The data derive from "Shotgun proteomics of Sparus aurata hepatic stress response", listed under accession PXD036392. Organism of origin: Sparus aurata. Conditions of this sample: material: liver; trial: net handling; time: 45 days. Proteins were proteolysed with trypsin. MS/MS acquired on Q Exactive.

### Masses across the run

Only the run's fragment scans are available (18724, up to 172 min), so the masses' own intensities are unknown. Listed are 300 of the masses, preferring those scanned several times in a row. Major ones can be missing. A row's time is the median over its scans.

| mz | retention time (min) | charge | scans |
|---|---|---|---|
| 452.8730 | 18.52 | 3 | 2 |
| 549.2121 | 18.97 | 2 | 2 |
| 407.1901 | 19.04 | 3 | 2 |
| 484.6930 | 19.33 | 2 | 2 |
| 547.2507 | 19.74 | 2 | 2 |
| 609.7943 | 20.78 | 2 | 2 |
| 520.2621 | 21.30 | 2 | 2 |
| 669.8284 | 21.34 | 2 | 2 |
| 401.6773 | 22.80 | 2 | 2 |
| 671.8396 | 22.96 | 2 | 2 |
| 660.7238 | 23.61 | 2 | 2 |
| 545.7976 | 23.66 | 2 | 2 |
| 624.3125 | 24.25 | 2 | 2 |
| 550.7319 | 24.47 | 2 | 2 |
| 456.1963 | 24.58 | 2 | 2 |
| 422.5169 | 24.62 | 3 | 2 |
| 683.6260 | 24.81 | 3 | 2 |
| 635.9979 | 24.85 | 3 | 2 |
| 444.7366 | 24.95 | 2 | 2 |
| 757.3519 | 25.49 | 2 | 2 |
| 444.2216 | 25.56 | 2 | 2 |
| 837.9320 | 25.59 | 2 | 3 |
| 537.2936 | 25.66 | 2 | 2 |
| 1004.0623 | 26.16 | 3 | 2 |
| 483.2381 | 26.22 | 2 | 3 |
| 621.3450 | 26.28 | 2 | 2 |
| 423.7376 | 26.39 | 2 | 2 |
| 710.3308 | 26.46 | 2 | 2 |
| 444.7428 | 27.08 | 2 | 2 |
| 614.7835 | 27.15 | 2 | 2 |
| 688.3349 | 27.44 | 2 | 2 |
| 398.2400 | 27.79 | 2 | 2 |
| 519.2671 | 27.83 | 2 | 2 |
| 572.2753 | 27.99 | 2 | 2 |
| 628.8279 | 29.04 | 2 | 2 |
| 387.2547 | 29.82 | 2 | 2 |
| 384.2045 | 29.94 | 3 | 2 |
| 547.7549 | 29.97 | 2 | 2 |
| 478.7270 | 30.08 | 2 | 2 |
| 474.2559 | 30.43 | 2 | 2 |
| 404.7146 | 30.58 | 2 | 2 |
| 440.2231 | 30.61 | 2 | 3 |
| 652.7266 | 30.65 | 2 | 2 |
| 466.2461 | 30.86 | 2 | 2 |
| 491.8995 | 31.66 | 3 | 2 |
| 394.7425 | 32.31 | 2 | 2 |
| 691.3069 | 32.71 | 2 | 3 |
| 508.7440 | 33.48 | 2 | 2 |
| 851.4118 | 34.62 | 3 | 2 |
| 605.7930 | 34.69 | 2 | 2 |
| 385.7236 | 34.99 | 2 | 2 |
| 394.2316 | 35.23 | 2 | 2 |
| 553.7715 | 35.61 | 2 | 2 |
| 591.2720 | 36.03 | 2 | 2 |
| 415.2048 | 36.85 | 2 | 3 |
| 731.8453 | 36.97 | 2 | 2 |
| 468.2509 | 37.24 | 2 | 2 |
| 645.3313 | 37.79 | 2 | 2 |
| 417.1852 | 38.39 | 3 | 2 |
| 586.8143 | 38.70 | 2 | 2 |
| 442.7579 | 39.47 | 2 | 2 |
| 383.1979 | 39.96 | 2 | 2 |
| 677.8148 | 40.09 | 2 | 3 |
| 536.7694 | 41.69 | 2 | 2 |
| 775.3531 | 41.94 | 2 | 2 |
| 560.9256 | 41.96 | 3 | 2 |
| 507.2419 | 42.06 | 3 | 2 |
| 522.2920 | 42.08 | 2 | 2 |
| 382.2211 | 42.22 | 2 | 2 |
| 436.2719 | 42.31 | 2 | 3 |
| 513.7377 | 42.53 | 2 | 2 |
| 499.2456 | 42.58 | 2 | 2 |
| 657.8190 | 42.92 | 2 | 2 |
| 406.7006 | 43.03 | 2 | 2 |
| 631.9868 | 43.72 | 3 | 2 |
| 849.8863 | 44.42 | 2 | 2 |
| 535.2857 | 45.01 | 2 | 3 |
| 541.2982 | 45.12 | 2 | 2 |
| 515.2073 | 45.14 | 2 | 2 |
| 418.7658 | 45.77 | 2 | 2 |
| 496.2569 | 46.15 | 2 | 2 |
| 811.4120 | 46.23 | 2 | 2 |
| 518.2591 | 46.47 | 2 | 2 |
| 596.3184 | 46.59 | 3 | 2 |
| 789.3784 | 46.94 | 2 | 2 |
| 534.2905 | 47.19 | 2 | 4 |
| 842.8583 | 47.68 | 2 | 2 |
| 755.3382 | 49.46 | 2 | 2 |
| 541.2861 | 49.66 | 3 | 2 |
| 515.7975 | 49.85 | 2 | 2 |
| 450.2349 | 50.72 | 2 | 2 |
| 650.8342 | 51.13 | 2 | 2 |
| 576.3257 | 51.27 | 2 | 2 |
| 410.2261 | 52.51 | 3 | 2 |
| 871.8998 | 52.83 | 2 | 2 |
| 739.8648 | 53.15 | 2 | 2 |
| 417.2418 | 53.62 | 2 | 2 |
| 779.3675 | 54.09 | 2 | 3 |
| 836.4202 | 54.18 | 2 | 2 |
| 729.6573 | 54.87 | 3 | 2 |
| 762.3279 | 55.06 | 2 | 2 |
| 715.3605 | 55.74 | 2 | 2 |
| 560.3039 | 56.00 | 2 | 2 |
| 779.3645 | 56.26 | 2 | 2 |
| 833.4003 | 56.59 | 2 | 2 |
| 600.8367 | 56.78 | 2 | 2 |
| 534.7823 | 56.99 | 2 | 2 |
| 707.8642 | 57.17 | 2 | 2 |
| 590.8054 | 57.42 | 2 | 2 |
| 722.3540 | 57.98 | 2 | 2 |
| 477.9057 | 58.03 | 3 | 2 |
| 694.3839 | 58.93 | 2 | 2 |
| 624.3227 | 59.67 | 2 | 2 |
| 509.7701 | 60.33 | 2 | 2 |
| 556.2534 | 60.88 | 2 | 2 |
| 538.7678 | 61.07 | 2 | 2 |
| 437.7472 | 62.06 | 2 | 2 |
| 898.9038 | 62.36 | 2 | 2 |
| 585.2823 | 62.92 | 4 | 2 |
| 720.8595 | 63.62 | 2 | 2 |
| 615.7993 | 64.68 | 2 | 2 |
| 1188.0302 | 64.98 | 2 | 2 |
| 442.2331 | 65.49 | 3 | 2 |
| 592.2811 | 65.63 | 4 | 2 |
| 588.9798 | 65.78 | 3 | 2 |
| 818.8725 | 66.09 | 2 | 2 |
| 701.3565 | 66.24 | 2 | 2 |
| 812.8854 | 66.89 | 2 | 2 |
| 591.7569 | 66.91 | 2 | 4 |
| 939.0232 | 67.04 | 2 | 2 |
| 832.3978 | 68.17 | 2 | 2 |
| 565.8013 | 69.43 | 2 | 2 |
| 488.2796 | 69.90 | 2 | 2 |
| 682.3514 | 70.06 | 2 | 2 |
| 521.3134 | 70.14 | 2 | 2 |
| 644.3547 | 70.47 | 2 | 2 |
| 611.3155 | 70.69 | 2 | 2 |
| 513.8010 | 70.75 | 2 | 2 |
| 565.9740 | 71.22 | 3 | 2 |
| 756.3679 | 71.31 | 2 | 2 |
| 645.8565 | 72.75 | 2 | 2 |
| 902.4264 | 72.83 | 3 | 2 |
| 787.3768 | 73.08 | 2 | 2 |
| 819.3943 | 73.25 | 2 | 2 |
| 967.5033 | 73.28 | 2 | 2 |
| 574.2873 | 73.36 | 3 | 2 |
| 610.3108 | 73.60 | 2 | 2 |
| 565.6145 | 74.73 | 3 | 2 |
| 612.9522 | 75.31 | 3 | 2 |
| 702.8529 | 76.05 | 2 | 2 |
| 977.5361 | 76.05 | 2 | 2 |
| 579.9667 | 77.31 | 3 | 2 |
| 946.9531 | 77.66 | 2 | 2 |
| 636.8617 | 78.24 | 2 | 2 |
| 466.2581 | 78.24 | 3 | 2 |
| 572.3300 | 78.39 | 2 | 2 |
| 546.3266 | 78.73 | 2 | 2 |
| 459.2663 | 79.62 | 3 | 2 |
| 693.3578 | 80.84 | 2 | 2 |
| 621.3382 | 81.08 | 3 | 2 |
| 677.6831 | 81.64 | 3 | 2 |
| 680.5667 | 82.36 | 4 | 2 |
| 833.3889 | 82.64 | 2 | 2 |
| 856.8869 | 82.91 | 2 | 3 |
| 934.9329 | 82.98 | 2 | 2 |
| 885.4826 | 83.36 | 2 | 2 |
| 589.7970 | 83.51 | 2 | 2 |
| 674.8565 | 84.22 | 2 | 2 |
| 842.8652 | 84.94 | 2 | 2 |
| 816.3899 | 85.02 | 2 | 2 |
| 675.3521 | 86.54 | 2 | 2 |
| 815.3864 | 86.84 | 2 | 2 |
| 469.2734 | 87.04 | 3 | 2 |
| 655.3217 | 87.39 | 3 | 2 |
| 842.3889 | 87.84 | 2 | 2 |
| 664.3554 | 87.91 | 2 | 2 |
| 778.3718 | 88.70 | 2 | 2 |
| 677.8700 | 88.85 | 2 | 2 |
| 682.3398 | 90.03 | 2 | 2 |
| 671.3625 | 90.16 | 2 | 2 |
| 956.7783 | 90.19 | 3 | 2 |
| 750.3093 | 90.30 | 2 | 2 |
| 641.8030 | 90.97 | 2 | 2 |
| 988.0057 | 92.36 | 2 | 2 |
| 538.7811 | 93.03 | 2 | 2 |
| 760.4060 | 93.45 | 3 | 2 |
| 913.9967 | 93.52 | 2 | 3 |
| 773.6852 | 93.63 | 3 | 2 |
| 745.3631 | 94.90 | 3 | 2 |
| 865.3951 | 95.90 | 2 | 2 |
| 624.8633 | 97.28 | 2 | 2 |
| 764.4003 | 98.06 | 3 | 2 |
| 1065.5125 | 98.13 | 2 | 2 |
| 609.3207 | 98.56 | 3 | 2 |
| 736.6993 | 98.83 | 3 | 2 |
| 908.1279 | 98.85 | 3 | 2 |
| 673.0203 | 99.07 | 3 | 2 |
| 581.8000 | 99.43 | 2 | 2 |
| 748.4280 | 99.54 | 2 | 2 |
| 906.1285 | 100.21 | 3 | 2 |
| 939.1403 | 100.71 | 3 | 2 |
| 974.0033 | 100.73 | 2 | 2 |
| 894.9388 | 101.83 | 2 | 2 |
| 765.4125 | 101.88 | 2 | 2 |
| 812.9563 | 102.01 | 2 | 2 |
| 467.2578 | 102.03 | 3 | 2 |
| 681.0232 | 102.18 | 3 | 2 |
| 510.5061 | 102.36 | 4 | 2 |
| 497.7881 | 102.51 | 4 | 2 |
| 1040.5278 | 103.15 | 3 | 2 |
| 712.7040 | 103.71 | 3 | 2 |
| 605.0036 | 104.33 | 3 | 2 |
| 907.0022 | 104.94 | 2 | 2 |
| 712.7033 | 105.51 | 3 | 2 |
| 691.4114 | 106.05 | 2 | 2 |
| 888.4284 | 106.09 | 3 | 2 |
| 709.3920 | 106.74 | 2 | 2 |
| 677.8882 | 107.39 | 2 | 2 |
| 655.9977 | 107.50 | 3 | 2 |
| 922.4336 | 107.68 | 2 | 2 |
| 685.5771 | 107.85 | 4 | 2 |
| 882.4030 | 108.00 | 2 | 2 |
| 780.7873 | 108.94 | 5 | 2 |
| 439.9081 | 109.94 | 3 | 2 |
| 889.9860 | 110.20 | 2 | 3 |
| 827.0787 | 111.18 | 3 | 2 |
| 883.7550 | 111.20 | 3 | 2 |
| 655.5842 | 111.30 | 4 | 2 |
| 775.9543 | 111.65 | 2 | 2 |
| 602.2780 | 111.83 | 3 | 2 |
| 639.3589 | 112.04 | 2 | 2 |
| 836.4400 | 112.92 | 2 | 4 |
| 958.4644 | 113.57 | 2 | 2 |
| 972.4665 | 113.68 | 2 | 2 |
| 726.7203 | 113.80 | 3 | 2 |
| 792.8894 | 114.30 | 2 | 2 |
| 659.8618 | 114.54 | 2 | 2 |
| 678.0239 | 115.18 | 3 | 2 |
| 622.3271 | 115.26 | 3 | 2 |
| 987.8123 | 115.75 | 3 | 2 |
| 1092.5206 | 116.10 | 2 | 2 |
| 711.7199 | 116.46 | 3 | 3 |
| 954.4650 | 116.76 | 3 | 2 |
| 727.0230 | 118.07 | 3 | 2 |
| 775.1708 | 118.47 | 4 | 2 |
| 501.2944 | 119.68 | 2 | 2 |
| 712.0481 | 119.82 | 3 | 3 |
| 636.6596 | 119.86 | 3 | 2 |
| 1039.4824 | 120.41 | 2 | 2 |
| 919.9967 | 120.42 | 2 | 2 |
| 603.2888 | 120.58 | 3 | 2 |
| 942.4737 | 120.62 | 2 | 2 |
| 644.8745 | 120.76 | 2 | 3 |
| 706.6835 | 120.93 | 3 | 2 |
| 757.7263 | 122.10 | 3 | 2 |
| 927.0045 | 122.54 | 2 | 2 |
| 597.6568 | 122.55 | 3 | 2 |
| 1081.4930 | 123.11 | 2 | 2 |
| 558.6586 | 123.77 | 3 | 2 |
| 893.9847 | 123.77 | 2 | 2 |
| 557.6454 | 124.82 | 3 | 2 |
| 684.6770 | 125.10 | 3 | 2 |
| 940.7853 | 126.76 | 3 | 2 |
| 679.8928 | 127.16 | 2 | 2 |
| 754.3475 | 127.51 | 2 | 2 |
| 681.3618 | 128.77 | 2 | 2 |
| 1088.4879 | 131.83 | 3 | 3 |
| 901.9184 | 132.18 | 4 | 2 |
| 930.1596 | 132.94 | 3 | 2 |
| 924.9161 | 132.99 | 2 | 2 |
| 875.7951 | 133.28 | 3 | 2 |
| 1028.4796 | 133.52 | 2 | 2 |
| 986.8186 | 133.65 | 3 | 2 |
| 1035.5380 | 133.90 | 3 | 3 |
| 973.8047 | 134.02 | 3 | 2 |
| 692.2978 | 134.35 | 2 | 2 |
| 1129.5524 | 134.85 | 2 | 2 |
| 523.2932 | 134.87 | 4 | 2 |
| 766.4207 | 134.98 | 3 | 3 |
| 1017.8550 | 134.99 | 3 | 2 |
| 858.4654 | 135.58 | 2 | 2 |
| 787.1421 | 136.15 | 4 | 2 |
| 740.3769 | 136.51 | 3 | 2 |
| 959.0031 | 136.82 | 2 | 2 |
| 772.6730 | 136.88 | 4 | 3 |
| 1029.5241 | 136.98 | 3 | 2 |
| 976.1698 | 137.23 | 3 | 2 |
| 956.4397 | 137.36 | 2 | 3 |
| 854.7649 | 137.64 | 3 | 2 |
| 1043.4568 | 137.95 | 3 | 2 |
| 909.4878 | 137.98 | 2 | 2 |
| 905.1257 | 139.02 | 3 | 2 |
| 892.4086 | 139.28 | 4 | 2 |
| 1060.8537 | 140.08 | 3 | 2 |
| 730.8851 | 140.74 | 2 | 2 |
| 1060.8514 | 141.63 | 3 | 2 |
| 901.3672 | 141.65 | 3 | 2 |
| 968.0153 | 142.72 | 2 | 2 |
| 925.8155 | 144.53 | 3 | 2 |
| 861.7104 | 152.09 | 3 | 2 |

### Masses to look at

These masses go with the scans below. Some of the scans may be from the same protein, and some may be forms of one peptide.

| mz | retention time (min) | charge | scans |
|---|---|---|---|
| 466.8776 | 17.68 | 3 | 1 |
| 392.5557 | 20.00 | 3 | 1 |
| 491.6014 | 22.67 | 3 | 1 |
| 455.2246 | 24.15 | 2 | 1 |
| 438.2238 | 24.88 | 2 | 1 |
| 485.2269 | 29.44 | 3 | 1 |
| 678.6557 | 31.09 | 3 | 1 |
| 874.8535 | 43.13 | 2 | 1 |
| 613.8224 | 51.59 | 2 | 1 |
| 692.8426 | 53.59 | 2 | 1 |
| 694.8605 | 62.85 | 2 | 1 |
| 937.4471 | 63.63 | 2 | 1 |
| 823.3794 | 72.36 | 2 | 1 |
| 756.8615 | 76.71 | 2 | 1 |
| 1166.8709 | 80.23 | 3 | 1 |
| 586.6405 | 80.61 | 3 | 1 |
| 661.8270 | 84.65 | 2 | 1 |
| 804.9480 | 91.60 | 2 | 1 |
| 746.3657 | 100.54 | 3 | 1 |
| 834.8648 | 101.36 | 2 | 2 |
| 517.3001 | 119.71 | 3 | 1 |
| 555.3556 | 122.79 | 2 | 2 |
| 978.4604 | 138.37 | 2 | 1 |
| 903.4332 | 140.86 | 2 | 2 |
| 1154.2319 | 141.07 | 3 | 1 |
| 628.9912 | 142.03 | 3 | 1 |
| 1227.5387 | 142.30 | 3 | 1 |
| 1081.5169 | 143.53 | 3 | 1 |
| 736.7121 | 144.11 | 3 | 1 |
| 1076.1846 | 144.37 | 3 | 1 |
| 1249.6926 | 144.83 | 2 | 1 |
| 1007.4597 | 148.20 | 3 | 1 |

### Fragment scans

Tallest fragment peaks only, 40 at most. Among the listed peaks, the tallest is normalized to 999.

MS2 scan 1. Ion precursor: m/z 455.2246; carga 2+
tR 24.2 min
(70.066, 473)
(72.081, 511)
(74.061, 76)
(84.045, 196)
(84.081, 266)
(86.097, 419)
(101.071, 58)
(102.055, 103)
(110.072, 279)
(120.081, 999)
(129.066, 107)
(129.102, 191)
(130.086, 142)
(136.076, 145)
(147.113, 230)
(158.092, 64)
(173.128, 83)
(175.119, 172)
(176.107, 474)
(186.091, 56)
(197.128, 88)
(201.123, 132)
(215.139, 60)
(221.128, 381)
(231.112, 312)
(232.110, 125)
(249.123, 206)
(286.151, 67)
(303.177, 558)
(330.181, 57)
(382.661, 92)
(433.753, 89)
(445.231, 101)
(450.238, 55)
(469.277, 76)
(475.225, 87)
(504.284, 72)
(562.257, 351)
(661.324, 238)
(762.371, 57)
Assigned peaks: y1 (175.12), y2 (303.18), y4 (475.23), y5 (562.26), y6 (661.32), y7 (762.37), b2 (249.12), y1-NH3 (158.09), y2-NH3 (286.15), b2-H2O (231.11), b3-H2O (330.18), a2 (221.13), TV-CO internal (173.13), TV internal (201.12), imm V (72.08), imm T (74.06), imm Q-NH3 (84.05), imm Q (101.07), imm F (120.08)
Proposed sequence: FTVSGDQR, probability 99%
Source protein: N-acylethanolamine-hydrolyzing acid amidase (LOC115582598, A0A671X4U9)

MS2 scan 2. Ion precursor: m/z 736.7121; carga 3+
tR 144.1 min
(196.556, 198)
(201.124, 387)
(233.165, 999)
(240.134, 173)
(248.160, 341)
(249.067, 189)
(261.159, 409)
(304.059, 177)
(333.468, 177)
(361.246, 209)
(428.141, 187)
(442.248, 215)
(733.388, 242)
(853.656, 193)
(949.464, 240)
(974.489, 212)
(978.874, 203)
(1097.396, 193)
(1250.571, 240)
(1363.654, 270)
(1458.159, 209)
Assigned peaks: y2 (248.16), y3 (361.25), y6 (733.39), y8 (949.46), y10 (1250.57), y11 (1363.65), y16^2 (974.49), b2 (261.16), a2 (233.17)
Proposed sequence: IFVDIEKLDWDTAWDLTK, probability 90%
Source protein: Alpha-1,4 glucan phosphorylase (PYGL, A0A671WEA0)

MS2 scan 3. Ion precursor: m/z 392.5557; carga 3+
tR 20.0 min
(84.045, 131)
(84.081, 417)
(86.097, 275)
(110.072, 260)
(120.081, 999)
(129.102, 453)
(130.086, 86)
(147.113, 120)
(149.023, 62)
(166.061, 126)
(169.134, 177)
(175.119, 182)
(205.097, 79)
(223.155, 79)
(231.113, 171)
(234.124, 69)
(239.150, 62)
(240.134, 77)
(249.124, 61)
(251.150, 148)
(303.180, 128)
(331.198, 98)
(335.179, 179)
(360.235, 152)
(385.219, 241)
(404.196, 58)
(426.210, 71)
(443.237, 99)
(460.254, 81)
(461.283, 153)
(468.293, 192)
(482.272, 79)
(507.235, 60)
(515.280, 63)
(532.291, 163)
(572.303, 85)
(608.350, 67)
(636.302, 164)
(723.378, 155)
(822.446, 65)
Assigned peaks: y1 (175.12), y3 (360.24), y4 (461.28), y5 (608.35), y6 (723.38), y7 (822.45), y8^2 (460.25), y9-H2O^2 (515.28), b2-H2O (239.15), b2-NH3 (240.13), b2-H2O^2 (120.08), imm Q-NH3 (84.05), imm K-NH3 (84.08)
Proposed sequence: KQPVDFTGKR, probability 99%
Source protein: Protein disulfide-isomerase (LOC115582785, A0A671XF97)

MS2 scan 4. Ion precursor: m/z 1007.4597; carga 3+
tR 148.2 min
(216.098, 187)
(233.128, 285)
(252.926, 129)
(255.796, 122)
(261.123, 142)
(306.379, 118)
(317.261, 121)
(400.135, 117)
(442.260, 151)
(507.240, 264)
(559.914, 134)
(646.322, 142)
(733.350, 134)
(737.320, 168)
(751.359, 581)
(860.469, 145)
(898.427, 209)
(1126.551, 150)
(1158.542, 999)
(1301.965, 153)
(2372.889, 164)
Assigned peaks: y5 (507.24), y7 (751.36), y8 (898.43), y10 (1158.54), b6 (737.32), y7-H2O (733.35), SQ internal (216.10), PY-CO internal (233.13), PY internal (261.12)
Proposed sequence: YC(cam)TALQYIDAFSQETAPYFPFTGDSK, probability 60% / another sequence or form, probability 40%
Source protein: Vitellogenin domain-containing protein (apobb.1, A0A671W882), if the peptide is right

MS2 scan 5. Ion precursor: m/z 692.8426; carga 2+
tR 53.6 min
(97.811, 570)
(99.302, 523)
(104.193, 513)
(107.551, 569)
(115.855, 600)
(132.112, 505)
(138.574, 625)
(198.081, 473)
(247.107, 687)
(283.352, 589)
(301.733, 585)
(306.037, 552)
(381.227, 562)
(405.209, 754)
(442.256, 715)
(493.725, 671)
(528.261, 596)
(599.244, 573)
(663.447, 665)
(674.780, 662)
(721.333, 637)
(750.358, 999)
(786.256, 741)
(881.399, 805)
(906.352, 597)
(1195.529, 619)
Assigned peaks: y8 (750.36), y9 (881.40), b3 (405.21)
Proposed sequence: QYLVMGSSGSEVK, probability 90%
Source protein: Complement component 5 (c5, A0A671TKG8)

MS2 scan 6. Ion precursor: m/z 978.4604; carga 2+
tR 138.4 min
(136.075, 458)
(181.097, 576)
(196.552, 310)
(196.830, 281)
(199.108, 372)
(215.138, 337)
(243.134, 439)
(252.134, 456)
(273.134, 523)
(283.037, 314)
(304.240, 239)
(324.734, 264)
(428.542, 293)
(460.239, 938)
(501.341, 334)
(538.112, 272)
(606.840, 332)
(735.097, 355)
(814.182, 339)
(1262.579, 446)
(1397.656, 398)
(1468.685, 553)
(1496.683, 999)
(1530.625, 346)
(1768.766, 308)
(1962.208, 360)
Assigned peaks: y5 (460.24), b10 (1262.58), b12 (1496.68), a12 (1468.69), imm Y (136.08)
Proposed sequence: ENEFDRLVMQYAPTATA, probability 60% / another sequence or form, probability 40%
Source protein: Coatomer subunit epsilon (COPE, A0A671YRG1), if the peptide is right

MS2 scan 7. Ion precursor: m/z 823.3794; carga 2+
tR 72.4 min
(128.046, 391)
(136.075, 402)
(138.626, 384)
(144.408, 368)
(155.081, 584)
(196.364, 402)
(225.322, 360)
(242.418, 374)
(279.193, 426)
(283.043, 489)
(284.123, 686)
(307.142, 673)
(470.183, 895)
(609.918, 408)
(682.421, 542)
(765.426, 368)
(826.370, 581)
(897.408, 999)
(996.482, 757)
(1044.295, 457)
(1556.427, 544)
Assigned peaks: y2 (307.14), y6 (826.37), y7 (897.41), y8 (996.48), b3-NH3 (284.12), b5-NH3 (470.18), imm Y (136.08)
Proposed sequence: QATADYVAEYNLC(cam)K, probability 90%
Source protein: Complement component C9 (c9, A0A671XHX8)

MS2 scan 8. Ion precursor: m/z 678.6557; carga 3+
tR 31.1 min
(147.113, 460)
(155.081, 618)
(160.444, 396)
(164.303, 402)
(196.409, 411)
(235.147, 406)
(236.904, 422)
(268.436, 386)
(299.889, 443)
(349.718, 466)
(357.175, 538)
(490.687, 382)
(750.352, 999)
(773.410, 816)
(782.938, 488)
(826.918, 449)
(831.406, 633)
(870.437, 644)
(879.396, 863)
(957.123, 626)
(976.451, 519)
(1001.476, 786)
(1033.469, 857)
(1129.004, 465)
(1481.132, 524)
Assigned peaks: y7 (750.35), y8 (879.40), y9 (976.45), y10 (1033.47), b7 (870.44), b8 (1001.48)
Proposed sequence: IRQETNQMGPEGGTLC(cam)SR, probability 90%
Source protein: Ankyrin 3 (ANK3, A0A671XW42)

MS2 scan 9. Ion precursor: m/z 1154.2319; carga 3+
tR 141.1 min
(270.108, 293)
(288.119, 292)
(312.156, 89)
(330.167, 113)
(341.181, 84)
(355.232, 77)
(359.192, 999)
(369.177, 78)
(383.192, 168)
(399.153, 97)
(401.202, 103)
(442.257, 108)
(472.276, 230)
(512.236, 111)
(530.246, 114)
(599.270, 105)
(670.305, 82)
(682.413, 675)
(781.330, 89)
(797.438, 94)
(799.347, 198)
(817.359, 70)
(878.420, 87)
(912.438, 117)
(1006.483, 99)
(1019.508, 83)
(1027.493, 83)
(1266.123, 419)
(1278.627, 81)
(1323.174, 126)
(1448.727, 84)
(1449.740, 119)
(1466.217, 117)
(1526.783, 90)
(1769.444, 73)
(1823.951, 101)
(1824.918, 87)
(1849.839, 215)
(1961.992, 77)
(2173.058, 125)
Assigned peaks: y3 (359.19), y4 (472.28), y6 (682.41), y7 (797.44), y17 (1823.95), y23^2 (1266.12), y27^2 (1466.22), b3 (288.12), b4 (401.20), b5 (530.25), b8 (817.36), b10 (1027.49), y3-H2O (341.18), b3-H2O (270.11), b4-H2O (383.19), b5-H2O (512.24), b7-H2O (670.31), b8-H2O (799.35), b9-H2O (912.44), ESL-H2O internal (312.16), ESL internal (330.17)
Proposed sequence: AESLEGTEIPAELC(cam)HGIQGTLNLDDDPILPDK, probability 90%
Source protein: 5'-3' exoribonuclease (XRN2, A0A671WZZ8)

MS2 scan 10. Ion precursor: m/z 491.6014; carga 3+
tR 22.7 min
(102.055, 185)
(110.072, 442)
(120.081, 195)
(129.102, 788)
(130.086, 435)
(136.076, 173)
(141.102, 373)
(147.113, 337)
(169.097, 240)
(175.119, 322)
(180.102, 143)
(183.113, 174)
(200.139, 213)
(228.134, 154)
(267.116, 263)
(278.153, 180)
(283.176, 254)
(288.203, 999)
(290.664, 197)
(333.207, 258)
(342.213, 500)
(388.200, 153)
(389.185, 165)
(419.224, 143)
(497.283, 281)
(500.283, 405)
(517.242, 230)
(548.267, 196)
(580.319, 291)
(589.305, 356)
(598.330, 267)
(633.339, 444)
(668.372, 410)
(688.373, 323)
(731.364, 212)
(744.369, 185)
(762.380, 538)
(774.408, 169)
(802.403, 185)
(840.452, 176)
Assigned peaks: y1 (147.11), y2 (278.15), y5 (633.34), y6 (762.38), b4 (497.28), b5 (598.33), b7 (840.45), y1-H2O (129.10), y1-NH3 (130.09), y3-H2O (388.20), y3-NH3 (389.19), y4-NH3 (517.24), y6-H2O (744.37), b5-H2O (580.32), b5-H2O^2 (290.66), imm E (102.06)
Proposed sequence: RKPDTIEVQQMK, probability 99%
Source protein: Moesin a (MSN, A0A671WQX7)

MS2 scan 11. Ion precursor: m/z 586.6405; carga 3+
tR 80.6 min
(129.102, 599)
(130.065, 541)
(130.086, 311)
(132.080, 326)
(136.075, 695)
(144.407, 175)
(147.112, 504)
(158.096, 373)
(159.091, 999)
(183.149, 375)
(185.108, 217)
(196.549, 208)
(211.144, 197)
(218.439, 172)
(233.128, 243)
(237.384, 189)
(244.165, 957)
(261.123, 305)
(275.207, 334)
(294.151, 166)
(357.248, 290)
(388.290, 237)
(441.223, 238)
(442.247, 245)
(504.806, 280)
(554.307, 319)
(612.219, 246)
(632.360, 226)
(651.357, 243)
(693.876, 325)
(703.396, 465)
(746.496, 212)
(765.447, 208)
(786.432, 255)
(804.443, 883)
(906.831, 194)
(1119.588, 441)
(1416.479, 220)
Assigned peaks: y1 (147.11), y2 (275.21), y3 (388.29), y5 (632.36), y6 (703.40), y7 (804.44), y10 (1119.59), y13^2 (693.88), y1-H2O (129.10), y1-NH3 (130.09), imm W (159.09)
Proposed sequence: WAGGPGLDSITADEIKK, probability 99%
Source protein: Profilin (LOC115578193, A0A671WUP5)

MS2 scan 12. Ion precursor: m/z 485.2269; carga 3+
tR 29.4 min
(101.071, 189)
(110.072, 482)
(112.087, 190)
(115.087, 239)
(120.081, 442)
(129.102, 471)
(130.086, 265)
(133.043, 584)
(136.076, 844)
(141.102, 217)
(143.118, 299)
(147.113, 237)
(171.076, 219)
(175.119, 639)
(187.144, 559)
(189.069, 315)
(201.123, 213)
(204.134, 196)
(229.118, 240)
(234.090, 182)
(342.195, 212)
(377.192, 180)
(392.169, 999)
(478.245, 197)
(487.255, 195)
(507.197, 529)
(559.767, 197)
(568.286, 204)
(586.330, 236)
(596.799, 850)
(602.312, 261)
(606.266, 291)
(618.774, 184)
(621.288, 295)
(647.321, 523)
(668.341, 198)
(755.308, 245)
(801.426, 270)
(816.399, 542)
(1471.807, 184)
Assigned peaks: y1 (175.12), y3 (392.17), y4 (507.20), y5 (606.27), y7 (816.40), y9^2 (568.29), y10^2 (596.80), y11^2 (647.32), y8-NH3^2 (478.25), a1 (133.04), a2 (234.09), GYR internal (377.19), imm R-NH3 (112.09), imm Y (136.08)
Proposed sequence: C(cam)TGYRPIVDGC(cam)R, probability 99%
Source protein: Xanthine dehydrogenase/oxidase (LOC115577014, A0A671YSL1)

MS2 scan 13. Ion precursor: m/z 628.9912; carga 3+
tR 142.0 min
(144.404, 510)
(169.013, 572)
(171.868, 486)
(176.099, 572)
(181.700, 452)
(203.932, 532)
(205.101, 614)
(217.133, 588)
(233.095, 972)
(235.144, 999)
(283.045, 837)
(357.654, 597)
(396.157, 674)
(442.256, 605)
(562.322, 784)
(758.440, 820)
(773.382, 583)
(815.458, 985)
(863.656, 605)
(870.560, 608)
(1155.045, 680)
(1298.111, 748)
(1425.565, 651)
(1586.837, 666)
Assigned peaks: y6 (562.32), y8 (758.44), y9 (815.46), b2 (233.10), b3 (396.16), a2 (205.10)
Proposed sequence: TMYVIPFSMGPVGSALSK, probability 90%
Source protein: phosphoenolpyruvate carboxykinase (GTP) (LOC115570473, A0A671VLK4)

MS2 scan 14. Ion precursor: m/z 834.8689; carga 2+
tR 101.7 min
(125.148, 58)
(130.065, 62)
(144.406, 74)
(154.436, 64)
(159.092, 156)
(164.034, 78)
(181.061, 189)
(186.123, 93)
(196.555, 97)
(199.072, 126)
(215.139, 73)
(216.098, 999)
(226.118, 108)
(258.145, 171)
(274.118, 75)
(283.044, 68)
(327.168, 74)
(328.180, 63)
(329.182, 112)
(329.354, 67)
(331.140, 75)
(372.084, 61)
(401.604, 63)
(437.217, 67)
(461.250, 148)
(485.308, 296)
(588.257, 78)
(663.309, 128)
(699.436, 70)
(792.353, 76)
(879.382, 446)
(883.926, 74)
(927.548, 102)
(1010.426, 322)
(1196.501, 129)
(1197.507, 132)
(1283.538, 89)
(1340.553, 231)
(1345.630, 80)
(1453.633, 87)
Assigned peaks: y3 (461.25), y5 (663.31), y6 (792.35), y7 (879.38), y8 (1010.43), y9 (1196.50), y10 (1283.54), y11 (1340.55), y12 (1453.63), b2 (216.10), b3 (329.18), y2-NH3 (258.15), b2-NH3 (199.07), SW internal (274.12), GSW internal (331.14), imm W (159.09), y9 13C (1197.51)
Proposed sequence: SQLGSWMSESDWQK, probability 99%
Source protein: phosphoenolpyruvate carboxykinase (GTP) (LOC115570473, A0A671VLK4)

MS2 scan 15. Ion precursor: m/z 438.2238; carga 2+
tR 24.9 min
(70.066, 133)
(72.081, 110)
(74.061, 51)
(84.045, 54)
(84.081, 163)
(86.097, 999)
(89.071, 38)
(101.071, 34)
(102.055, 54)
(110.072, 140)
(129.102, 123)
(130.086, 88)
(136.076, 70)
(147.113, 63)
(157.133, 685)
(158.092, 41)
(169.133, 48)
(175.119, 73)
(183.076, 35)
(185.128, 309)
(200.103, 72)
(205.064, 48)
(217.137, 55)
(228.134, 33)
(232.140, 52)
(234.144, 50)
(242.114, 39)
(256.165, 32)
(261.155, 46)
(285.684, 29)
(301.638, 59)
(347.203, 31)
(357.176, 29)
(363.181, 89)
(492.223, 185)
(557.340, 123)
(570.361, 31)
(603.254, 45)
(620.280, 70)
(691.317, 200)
Assigned peaks: y1 (175.12), y2 (232.14), y3 (363.18), y4 (492.22), y5 (620.28), y6 (691.32), b2 (185.13), b3 (256.17), y1-NH3 (158.09), y5-NH3 (603.25), y5-H2O^2 (301.64), a2 (157.13), AQ internal (200.10), imm E-H2O (84.05), imm L/I (86.10), imm Q (101.07), imm E (102.06)
Proposed sequence: ALAQEMGR, probability 99%
Source protein: glucuronosyltransferase (LOC115573261, A0A671YTP2)

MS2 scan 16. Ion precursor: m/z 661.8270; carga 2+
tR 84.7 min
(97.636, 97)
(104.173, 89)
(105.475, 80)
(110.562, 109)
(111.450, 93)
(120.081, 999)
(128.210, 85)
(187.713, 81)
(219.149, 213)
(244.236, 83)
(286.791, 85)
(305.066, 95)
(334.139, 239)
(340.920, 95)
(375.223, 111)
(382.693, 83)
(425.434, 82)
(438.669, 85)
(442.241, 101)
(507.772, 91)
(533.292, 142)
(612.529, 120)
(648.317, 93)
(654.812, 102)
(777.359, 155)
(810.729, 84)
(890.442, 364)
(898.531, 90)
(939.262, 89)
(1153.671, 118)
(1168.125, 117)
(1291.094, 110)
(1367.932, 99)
Assigned peaks: y3 (375.22), y5 (533.29), y6 (648.32), y7 (777.36), y8 (890.44), b3 (334.14), imm F (120.08)
Proposed sequence: ADFVLEDGTLDK, probability 99%
Source protein: Protein disulfide-isomerase (LOC115582785, A0A671XF97)

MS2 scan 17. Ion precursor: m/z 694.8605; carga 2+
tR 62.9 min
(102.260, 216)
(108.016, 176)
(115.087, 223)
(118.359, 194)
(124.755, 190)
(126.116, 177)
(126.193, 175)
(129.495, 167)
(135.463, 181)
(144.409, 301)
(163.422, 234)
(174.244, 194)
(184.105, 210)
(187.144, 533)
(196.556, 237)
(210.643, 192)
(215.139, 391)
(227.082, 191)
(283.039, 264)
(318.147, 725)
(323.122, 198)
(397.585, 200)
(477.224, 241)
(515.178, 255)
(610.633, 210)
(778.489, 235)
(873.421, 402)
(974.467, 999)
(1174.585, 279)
Assigned peaks: y4 (477.22), y8 (873.42), y9 (974.47), y11 (1174.59), b2 (215.14), a2 (187.14)
Proposed sequence: TITVTGPIEAC(cam)AR, probability 90%
Source protein: Insulin-like growth factor 2 mRNA binding protein 3 (IGF2BP3, A0A671XXG4)

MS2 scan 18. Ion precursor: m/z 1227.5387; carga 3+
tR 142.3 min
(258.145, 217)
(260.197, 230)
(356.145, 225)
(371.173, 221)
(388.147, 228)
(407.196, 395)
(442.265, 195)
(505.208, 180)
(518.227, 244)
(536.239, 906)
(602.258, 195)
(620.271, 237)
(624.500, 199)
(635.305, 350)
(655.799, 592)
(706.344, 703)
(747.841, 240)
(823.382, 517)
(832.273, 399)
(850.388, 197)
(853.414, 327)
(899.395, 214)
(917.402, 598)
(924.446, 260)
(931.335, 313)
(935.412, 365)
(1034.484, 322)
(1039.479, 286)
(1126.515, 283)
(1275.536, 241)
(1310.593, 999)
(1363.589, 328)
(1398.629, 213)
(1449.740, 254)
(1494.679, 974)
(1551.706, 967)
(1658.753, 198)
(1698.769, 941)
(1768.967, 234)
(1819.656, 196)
Assigned peaks: y3 (407.20), y4 (536.24), y5 (635.31), y6 (706.34), y7 (853.41), y8 (924.45), y9 (1039.48), y10 (1126.52), y12 (1310.59), y12^2 (655.80), y14 (1494.68), y14^2 (747.84), y15 (1551.71), y16 (1698.77), b6 (620.27), b9 (935.41), b10 (1034.48), y2-H2O (258.15), y4-H2O (518.23), b6-H2O (602.26), b9-H2O (917.40), TDGN internal (388.15)
Proposed sequence: TTGC(cam)SLSEVVDMDTDGNTVFGPSPSSDAFAVEMEK, probability 90%
Source protein: Vitellogenin domain-containing protein (apobb.1, A0A671W882)

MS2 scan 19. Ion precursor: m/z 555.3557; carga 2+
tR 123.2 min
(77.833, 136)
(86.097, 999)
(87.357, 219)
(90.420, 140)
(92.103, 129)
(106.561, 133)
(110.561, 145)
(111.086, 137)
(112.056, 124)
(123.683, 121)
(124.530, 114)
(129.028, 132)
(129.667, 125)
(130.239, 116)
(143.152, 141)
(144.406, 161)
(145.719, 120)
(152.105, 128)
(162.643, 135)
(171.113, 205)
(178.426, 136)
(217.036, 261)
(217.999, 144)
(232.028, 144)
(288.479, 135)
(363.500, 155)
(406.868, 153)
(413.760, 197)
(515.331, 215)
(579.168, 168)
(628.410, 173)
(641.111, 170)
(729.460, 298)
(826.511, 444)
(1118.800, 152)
Assigned peaks: y4 (515.33), y5 (628.41), y6 (729.46), y7 (826.51), y7^2 (413.76), b2 (171.11), imm L/I (86.10)
Proposed sequence: LGLPTINLLR, probability 99%
Source protein: glucuronosyltransferase (LOC115573261, A0A671YTP2)

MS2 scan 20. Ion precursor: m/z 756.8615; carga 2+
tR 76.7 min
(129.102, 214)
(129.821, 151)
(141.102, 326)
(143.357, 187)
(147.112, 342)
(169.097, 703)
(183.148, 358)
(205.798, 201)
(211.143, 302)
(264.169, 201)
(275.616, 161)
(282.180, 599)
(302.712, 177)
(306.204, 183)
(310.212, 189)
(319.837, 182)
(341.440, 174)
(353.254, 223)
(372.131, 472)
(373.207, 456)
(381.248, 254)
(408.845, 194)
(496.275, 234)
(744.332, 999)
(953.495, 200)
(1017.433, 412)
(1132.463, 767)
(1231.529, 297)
Assigned peaks: y1 (147.11), y3 (373.21), y6 (744.33), y8 (1017.43), y9 (1132.46), y10 (1231.53), b2 (169.10), b3 (282.18), b4 (381.25), b5 (496.28), y1-H2O (129.10), b3-H2O (264.17), a2 (141.10), a4 (353.25), PL-CO internal (183.15), PL internal (211.14), PLV internal (310.21), PC(cam)N internal (372.13)
Proposed sequence: APLVN(deam)SWPC(cam)NPEK, probability 99%
Source protein: phosphoenolpyruvate carboxykinase (GTP) (LOC115570473, A0A671VLK4)

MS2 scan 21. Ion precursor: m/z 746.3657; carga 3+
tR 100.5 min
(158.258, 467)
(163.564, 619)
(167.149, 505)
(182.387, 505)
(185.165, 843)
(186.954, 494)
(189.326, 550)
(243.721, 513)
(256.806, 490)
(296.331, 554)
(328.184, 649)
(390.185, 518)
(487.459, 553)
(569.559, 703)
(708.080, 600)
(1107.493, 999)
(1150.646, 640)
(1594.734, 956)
Assigned peaks: y9 (1107.49), y13 (1594.73), b3 (328.18), a2 (185.17)
Proposed sequence: VLDAMLPYQVNYYGNPHSR, probability 60% / another sequence or form, probability 40%
Source protein: Cysteine desulfurase (NFS1, A0A671Y3N0), if the peptide is right

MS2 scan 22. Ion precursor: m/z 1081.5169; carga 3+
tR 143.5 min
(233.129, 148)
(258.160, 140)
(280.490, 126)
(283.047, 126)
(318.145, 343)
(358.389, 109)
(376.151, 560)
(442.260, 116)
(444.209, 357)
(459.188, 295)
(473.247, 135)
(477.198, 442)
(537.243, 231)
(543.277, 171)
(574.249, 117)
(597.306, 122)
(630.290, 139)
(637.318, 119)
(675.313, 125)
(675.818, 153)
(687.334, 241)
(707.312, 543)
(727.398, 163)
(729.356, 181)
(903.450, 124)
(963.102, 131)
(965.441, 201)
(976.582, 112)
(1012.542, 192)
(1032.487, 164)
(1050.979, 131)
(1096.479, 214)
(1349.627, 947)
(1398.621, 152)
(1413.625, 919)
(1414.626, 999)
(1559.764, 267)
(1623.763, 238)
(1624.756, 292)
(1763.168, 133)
Assigned peaks: y4 (537.24), y8 (965.44), y9 (1096.48), y12 (1413.63), y12^2 (707.31), y14 (1623.76), b5 (630.29), b6 (729.36), b9 (1012.54), y4-CH4SO (473.25), y9-CH4SO (1032.49), y12-CH4SO (1349.63), y12-CH4SO^2 (675.31), y14-CH4SO (1559.76), a2 (258.16), PGY internal (318.15), PYD internal (376.15), VDTQ internal (444.21), PYDT internal (477.20), PYDTP internal (574.25), PYDTPI internal (687.33), y12-CH4SO^2 13C (675.82), y12 13C (1414.63), y14 13C (1624.76)
Proposed sequence: WVDTQVVLAMPYDTPIPGYMNNTVNTM(ox)R, probability 90%
Source protein: Alpha-1,4 glucan phosphorylase (PYGL, A0A671WEA0)

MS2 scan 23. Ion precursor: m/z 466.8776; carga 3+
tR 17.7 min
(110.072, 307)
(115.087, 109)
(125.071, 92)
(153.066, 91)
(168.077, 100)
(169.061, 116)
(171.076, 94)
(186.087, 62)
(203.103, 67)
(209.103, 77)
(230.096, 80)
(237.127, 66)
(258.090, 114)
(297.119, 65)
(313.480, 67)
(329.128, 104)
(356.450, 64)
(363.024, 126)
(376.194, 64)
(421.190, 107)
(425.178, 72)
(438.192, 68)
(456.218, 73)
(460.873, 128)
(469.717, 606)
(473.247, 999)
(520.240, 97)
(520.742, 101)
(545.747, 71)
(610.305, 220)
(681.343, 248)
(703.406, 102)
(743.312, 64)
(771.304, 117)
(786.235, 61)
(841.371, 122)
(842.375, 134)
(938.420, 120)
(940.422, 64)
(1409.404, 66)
Assigned peaks: y3 (376.19), y4 (473.25), y4^2 (237.13), y5 (610.31), y6 (681.34), y7 (841.37), y7^2 (421.19), y8 (938.42), y8^2 (469.72), y9^2 (520.24), b2 (186.09), y4-NH3 (456.22), b2-H2O (168.08), b2-NH3 (169.06), b8-H2O (771.30), prec-H2O^3 (460.87), AH internal (209.10), PC(cam)-CO internal (230.10), PC(cam) internal (258.09), PC(cam)A internal (329.13), imm H (110.07), y9^2 13C (520.74)
Proposed sequence: QGSSTPC(cam)AHPNSR, probability 99%
Source protein: phosphoenolpyruvate carboxykinase (GTP) (LOC115570473, A0A671VLK4)

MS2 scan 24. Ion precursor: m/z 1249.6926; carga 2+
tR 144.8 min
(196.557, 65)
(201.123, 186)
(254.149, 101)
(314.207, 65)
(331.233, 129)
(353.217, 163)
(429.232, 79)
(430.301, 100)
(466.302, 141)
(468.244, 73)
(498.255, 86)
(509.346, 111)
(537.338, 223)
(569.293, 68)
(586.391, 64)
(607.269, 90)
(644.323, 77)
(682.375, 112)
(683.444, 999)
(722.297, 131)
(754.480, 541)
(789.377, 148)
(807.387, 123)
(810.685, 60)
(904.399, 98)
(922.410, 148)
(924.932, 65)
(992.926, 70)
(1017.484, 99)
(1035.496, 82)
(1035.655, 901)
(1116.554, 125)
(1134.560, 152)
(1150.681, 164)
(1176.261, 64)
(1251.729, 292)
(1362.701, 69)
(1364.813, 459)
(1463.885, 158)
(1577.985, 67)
Assigned peaks: y3 (331.23), y4 (430.30), y6 (586.39), y7 (683.44), y8 (754.48), y11 (1035.66), y12 (1150.68), y13 (1251.73), y14 (1364.81), y15 (1463.89), b2 (201.12), b3 (314.21), b4 (429.23), b6 (644.32), b7 (807.39), b8 (922.41), b9 (1035.50), b10 (1134.56), b5-H2O (498.26), b7-H2O (789.38), b8-H2O (904.40), b9-H2O (1017.48), b10-H2O (1116.55), PGV internal (254.15), PAIA internal (353.22), PGVVL internal (466.30), PGVVLA internal (537.34)
Proposed sequence: SLIDSQYDLVLTDPAIAPGVVLAK, probability 99%
Source protein: UDP glucuronosyltransferase 5 family, polypeptide D1 (LOC115593622, A0A671WMS2)

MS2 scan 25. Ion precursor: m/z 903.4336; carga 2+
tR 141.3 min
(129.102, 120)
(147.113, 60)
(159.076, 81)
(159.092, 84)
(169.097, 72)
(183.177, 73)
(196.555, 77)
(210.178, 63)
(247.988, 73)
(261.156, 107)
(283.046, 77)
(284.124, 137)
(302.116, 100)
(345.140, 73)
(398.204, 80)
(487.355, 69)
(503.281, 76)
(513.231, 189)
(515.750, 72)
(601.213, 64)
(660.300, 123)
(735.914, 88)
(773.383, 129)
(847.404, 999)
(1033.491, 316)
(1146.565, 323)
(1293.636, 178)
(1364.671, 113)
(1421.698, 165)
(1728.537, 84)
Assigned peaks: y8 (847.40), y9 (1033.49), y10 (1146.57), y11 (1293.64), y12 (1364.67), y13 (1421.70), b3 (284.12), b6 (513.23), b7 (660.30), b8 (773.38), TG internal (159.08), PA internal (169.10), PATGA internal (398.20), imm W (159.09)
Proposed sequence: DPATGAFLWPGFGENAR, probability 90%
Source protein: phosphoenolpyruvate carboxykinase (GTP) (LOC115570473, A0A671VLK4)

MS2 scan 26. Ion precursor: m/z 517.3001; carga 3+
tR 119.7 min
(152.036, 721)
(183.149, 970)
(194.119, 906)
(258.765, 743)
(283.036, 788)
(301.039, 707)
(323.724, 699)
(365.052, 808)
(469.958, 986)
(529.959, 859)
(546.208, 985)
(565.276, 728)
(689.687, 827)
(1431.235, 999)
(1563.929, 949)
Assigned peaks: y4 (565.28)
Proposed sequence: KLFRVEVLFNER, probability 60% / another sequence or form, probability 40%
Source protein: PX domain-containing protein (A0A671WY86), if the peptide is right

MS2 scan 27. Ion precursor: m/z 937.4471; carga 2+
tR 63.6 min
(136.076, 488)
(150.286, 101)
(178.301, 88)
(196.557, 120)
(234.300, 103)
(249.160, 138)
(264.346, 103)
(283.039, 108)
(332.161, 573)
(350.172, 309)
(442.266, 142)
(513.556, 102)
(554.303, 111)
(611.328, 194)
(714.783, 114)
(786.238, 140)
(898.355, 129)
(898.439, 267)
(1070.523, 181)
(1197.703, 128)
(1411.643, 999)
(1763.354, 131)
Assigned peaks: y6 (554.30), y7 (611.33), y10 (898.44), y12 (1070.52), y15 (1411.64), b3 (350.17), b3-H2O (332.16), imm Y (136.08)
Proposed sequence: VSYIPDETASAEGPPAGGR, probability 90%
Source protein: Insulin-like growth factor 2 mRNA binding protein 3 (IGF2BP3, A0A671XXG4)

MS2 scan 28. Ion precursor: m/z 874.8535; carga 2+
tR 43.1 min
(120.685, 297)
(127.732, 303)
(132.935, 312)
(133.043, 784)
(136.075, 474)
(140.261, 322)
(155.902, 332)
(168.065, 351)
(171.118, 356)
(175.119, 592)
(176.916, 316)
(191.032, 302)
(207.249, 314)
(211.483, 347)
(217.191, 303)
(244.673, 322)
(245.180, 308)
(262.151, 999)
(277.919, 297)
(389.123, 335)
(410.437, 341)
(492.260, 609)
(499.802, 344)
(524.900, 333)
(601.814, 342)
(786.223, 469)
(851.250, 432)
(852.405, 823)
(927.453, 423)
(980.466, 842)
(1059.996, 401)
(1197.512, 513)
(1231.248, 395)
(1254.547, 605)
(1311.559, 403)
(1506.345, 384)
Assigned peaks: y1 (175.12), y2 (262.15), y4 (492.26), y7 (852.41), y9 (980.47), y11 (1197.51), y12 (1254.55), y13 (1311.56), imm C(cam) (133.04), imm Y (136.08)
Proposed sequence: YGC(cam)GGGGC(cam)GAC(cam)TVMVSR, probability 99%
Source protein: Xanthine dehydrogenase/oxidase (LOC115577014, A0A671YSL1)

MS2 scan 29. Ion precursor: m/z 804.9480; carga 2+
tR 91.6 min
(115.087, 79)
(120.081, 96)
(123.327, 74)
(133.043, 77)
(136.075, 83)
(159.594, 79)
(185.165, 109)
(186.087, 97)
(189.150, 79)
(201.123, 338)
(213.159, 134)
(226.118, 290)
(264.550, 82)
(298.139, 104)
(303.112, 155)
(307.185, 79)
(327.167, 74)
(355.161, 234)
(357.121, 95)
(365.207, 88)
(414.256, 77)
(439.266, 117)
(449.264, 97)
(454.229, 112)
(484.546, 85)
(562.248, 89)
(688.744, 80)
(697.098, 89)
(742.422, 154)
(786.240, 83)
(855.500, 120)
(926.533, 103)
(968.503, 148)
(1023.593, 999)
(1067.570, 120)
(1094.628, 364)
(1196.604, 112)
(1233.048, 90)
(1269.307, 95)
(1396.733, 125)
Assigned peaks: y8 (742.42), y9 (855.50), y10 (926.53), y11 (1023.59), y12 (1094.63), y15 (1396.73), b2 (213.16), y4-NH3 (439.27), a2 (185.17), GNM internal (303.11), AASP internal (327.17)
Proposed sequence: VIGNMAPALGAASPALR, probability 90%
Source protein: Vitellogenin domain-containing protein (apobb.1, A0A671W882)

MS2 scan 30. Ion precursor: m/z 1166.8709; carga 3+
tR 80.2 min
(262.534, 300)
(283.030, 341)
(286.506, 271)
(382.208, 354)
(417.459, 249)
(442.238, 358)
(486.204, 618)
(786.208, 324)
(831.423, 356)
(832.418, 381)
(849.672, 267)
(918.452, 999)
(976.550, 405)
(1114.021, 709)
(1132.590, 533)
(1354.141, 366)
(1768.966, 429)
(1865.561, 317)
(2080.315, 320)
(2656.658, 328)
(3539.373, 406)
Assigned peaks: y8 (831.42), y9 (918.45), y11 (1132.59), y21^2 (1114.02), y26^2 (1354.14), b4-H2O (486.20), PQGV internal (382.21)
Proposed sequence: EC(cam)LTQC(cam)PQGVVPAC(cam)HNAEDTVTISGPQDSISK, probability 60% / another sequence or form, probability 40%
Source protein: Fatty acid synthase (FASN, A0A671VHI1), if the peptide is right

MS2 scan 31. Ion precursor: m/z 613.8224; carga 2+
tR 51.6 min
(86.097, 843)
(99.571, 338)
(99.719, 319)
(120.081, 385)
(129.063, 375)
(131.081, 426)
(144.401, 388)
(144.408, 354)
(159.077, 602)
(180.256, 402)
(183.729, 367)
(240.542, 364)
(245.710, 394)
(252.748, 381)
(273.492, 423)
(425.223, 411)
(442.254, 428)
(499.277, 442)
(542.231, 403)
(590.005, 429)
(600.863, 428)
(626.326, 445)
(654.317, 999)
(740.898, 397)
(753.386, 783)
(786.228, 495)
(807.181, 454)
Assigned peaks: y5 (654.32), y6 (753.39), b2 (159.08), y7-NH3^2 (425.22), a2 (131.08), imm L/I (86.10)
Proposed sequence: SATTLVQSYTR, probability 90%
Source protein: Unconventional myosin-Ib (MYO1B, A0A671UZT9)

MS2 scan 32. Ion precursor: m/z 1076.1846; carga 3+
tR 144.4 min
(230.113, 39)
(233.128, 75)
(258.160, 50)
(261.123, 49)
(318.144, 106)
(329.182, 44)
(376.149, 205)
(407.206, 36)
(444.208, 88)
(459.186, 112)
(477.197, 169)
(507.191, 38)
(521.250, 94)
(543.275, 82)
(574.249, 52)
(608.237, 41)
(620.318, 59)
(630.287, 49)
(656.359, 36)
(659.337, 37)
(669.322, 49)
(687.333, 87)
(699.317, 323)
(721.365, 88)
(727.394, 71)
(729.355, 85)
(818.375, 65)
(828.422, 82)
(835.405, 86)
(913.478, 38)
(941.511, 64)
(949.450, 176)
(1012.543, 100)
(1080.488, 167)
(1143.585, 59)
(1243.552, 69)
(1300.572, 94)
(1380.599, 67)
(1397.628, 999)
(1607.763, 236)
Against scan 22, the neutral mass is about 16.00 Da lighter. Recurring here: scan 22's b5, b6 and b9. Moved by the same mass, divided by the ion's charge: scan 22's y4 to 521.25, y8 to 949.45, y9 to 1080.49, y12 to 1397.63, y12^2 to 699.32.
Assigned peaks: y3 (407.21), y4 (521.25), y5 (620.32), y6 (721.37), y7 (835.41), y8 (949.45), y9 (1080.49), y10 (1243.55), y11 (1300.57), y12 (1397.63), y12^2 (699.32), y14 (1607.76), b5 (630.29), b6 (729.36), b7 (828.42), b8 (941.51), b9 (1012.54), b10 (1143.59), y7-NH3 (818.38), y12-NH3 (1380.60), a2 (258.16), TQ internal (230.11), PY-CO internal (233.13), PY internal (261.12), PGY internal (318.14), TQV internal (329.18), PYD internal (376.15), VDTQ internal (444.21), PYDT internal (477.20), MPYD internal (507.19), PYDTP internal (574.25), PYDTPI internal (687.33)
Proposed sequence: WVDTQVVLAMPYDTPIPGYMNNTVNTMR, probability 99%
Source protein: Alpha-1,4 glucan phosphorylase (PYGL, A0A671WEA0)

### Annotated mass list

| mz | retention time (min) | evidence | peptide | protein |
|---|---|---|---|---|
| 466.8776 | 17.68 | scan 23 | QGSSTPC(cam)AHPNSR | phosphoenolpyruvate carboxykinase (GTP) (A0A671VLK4) |
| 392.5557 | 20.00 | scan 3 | KQPVDFTGKR | Protein disulfide-isomerase (A0A671XF97) |
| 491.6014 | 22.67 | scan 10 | RKPDTIEVQQMK | MSN |
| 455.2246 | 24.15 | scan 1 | FTVSGDQR | N-acylethanolamine-hydrolyzing acid amidase (A0A671X4U9) |
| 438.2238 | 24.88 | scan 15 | ALAQEMGR | glucuronosyltransferase (A0A671YTP2) |
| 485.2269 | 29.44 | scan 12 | C(cam)TGYRPIVDGC(cam)R | Xanthine dehydrogenase/oxidase (A0A671YSL1) |
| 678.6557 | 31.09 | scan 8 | IRQETNQMGPEGGTLC(cam)SR | ANK3 |
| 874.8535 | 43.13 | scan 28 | YGC(cam)GGGGC(cam)GAC(cam)TVMVSR | Xanthine dehydrogenase/oxidase (A0A671YSL1) |
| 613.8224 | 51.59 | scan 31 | SATTLVQSYTR | MYO1B |
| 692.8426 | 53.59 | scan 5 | QYLVMGSSGSEVK | Complement component 5 (A0A671TKG8) |
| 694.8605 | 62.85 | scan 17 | TITVTGPIEAC(cam)AR | IGF2BP3 |
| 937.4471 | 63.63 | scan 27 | VSYIPDETASAEGPPAGGR | IGF2BP3 |
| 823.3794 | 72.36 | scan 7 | QATADYVAEYNLC(cam)K | Complement component C9 (A0A671XHX8) |
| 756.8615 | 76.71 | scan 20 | APLVN(deam)SWPC(cam)NPEK | phosphoenolpyruvate carboxykinase (GTP) (A0A671VLK4) |
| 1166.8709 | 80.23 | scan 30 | EC(cam)LTQC(cam)PQGVVPAC(cam)HNAEDTVTISGPQDSISK (uncertain) | FASN, if the peptide is right |
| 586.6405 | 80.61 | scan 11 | WAGGPGLDSITADEIKK | Profilin (A0A671WUP5) |
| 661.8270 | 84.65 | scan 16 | ADFVLEDGTLDK | Protein disulfide-isomerase (A0A671XF97) |
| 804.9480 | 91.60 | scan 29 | VIGNMAPALGAASPALR | apobb.1 |
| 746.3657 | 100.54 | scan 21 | VLDAMLPYQVNYYGNPHSR (uncertain) | NFS1, if the peptide is right |
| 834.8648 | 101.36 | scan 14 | SQLGSWMSESDWQK | phosphoenolpyruvate carboxykinase (GTP) (A0A671VLK4) |
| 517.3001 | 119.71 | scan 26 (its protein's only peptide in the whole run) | KLFRVEVLFNER (uncertain) | PX domain-containing protein (A0A671WY86), if the peptide is right (rests on one peptide) |
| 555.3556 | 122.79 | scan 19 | LGLPTINLLR | glucuronosyltransferase (A0A671YTP2) |
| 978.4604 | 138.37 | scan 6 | ENEFDRLVMQYAPTATA (uncertain) | COPE, if the peptide is right |
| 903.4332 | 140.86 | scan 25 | DPATGAFLWPGFGENAR | phosphoenolpyruvate carboxykinase (GTP) (A0A671VLK4) |
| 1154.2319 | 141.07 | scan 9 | AESLEGTEIPAELC(cam)HGIQGTLNLDDDPILPDK | XRN2 |
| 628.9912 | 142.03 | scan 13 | TMYVIPFSMGPVGSALSK | phosphoenolpyruvate carboxykinase (GTP) (A0A671VLK4) |
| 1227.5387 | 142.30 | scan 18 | TTGC(cam)SLSEVVDMDTDGNTVFGPSPSSDAFAVEMEK | apobb.1 |
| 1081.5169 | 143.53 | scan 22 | WVDTQVVLAMPYDTPIPGYMNNTVNTM(ox)R | PYGL |
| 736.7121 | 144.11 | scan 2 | IFVDIEKLDWDTAWDLTK | PYGL |
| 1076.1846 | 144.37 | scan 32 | WVDTQVVLAMPYDTPIPGYMNNTVNTMR | PYGL |
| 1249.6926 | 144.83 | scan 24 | SLIDSQYDLVLTDPAIAPGVVLAK | UDP glucuronosyltransferase 5 family, polypeptide D1 (A0A671WMS2) |
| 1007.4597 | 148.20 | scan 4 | YC(cam)TALQYIDAFSQETAPYFPFTGDSK (uncertain) | apobb.1, if the peptide is right |

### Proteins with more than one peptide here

- Scans 2, 22 and 32: 2 peptides of Alpha-1,4 glucan phosphorylase (PYGL, A0A671WEA0). These scans cover residues 216-243 and 351-368 of its 853 residues.
- Scans 3 and 16: 2 peptides of Protein disulfide-isomerase (LOC115582785, A0A671XF97). These scans cover residues 158-167 and 261-272 of its 586 residues.
- Scans 12 and 28: 2 peptides of Xanthine dehydrogenase/oxidase (LOC115577014, A0A671YSL1). These scans cover residues 35-51 and 144-155 of its 1330 residues.
- Scans 13, 14, 20, 23 and 25: 5 peptides of phosphoenolpyruvate carboxykinase (GTP) (LOC115570473, A0A671VLK4). These scans cover residues 123-136, 150-167, 217-229, 405-417 and 521-537 of its 627 residues.
- Scans 15 and 19: 2 peptides of glucuronosyltransferase (LOC115573261, A0A671YTP2). These scans cover residues 45-52 and 165-174 of its 513 residues.
- Scans 17 and 27: 2 peptides of Insulin-like growth factor 2 mRNA binding protein 3 (IGF2BP3, A0A671XXG4). These scans cover residues 151-169 and 325-337 of its 605 residues.
- Scans 18 and 29: 2 peptides of Vitellogenin domain-containing protein (apobb.1, A0A671W882). These scans cover residues 72-106 and 466-482 of its 3768 residues. Scan 4 may belong here too.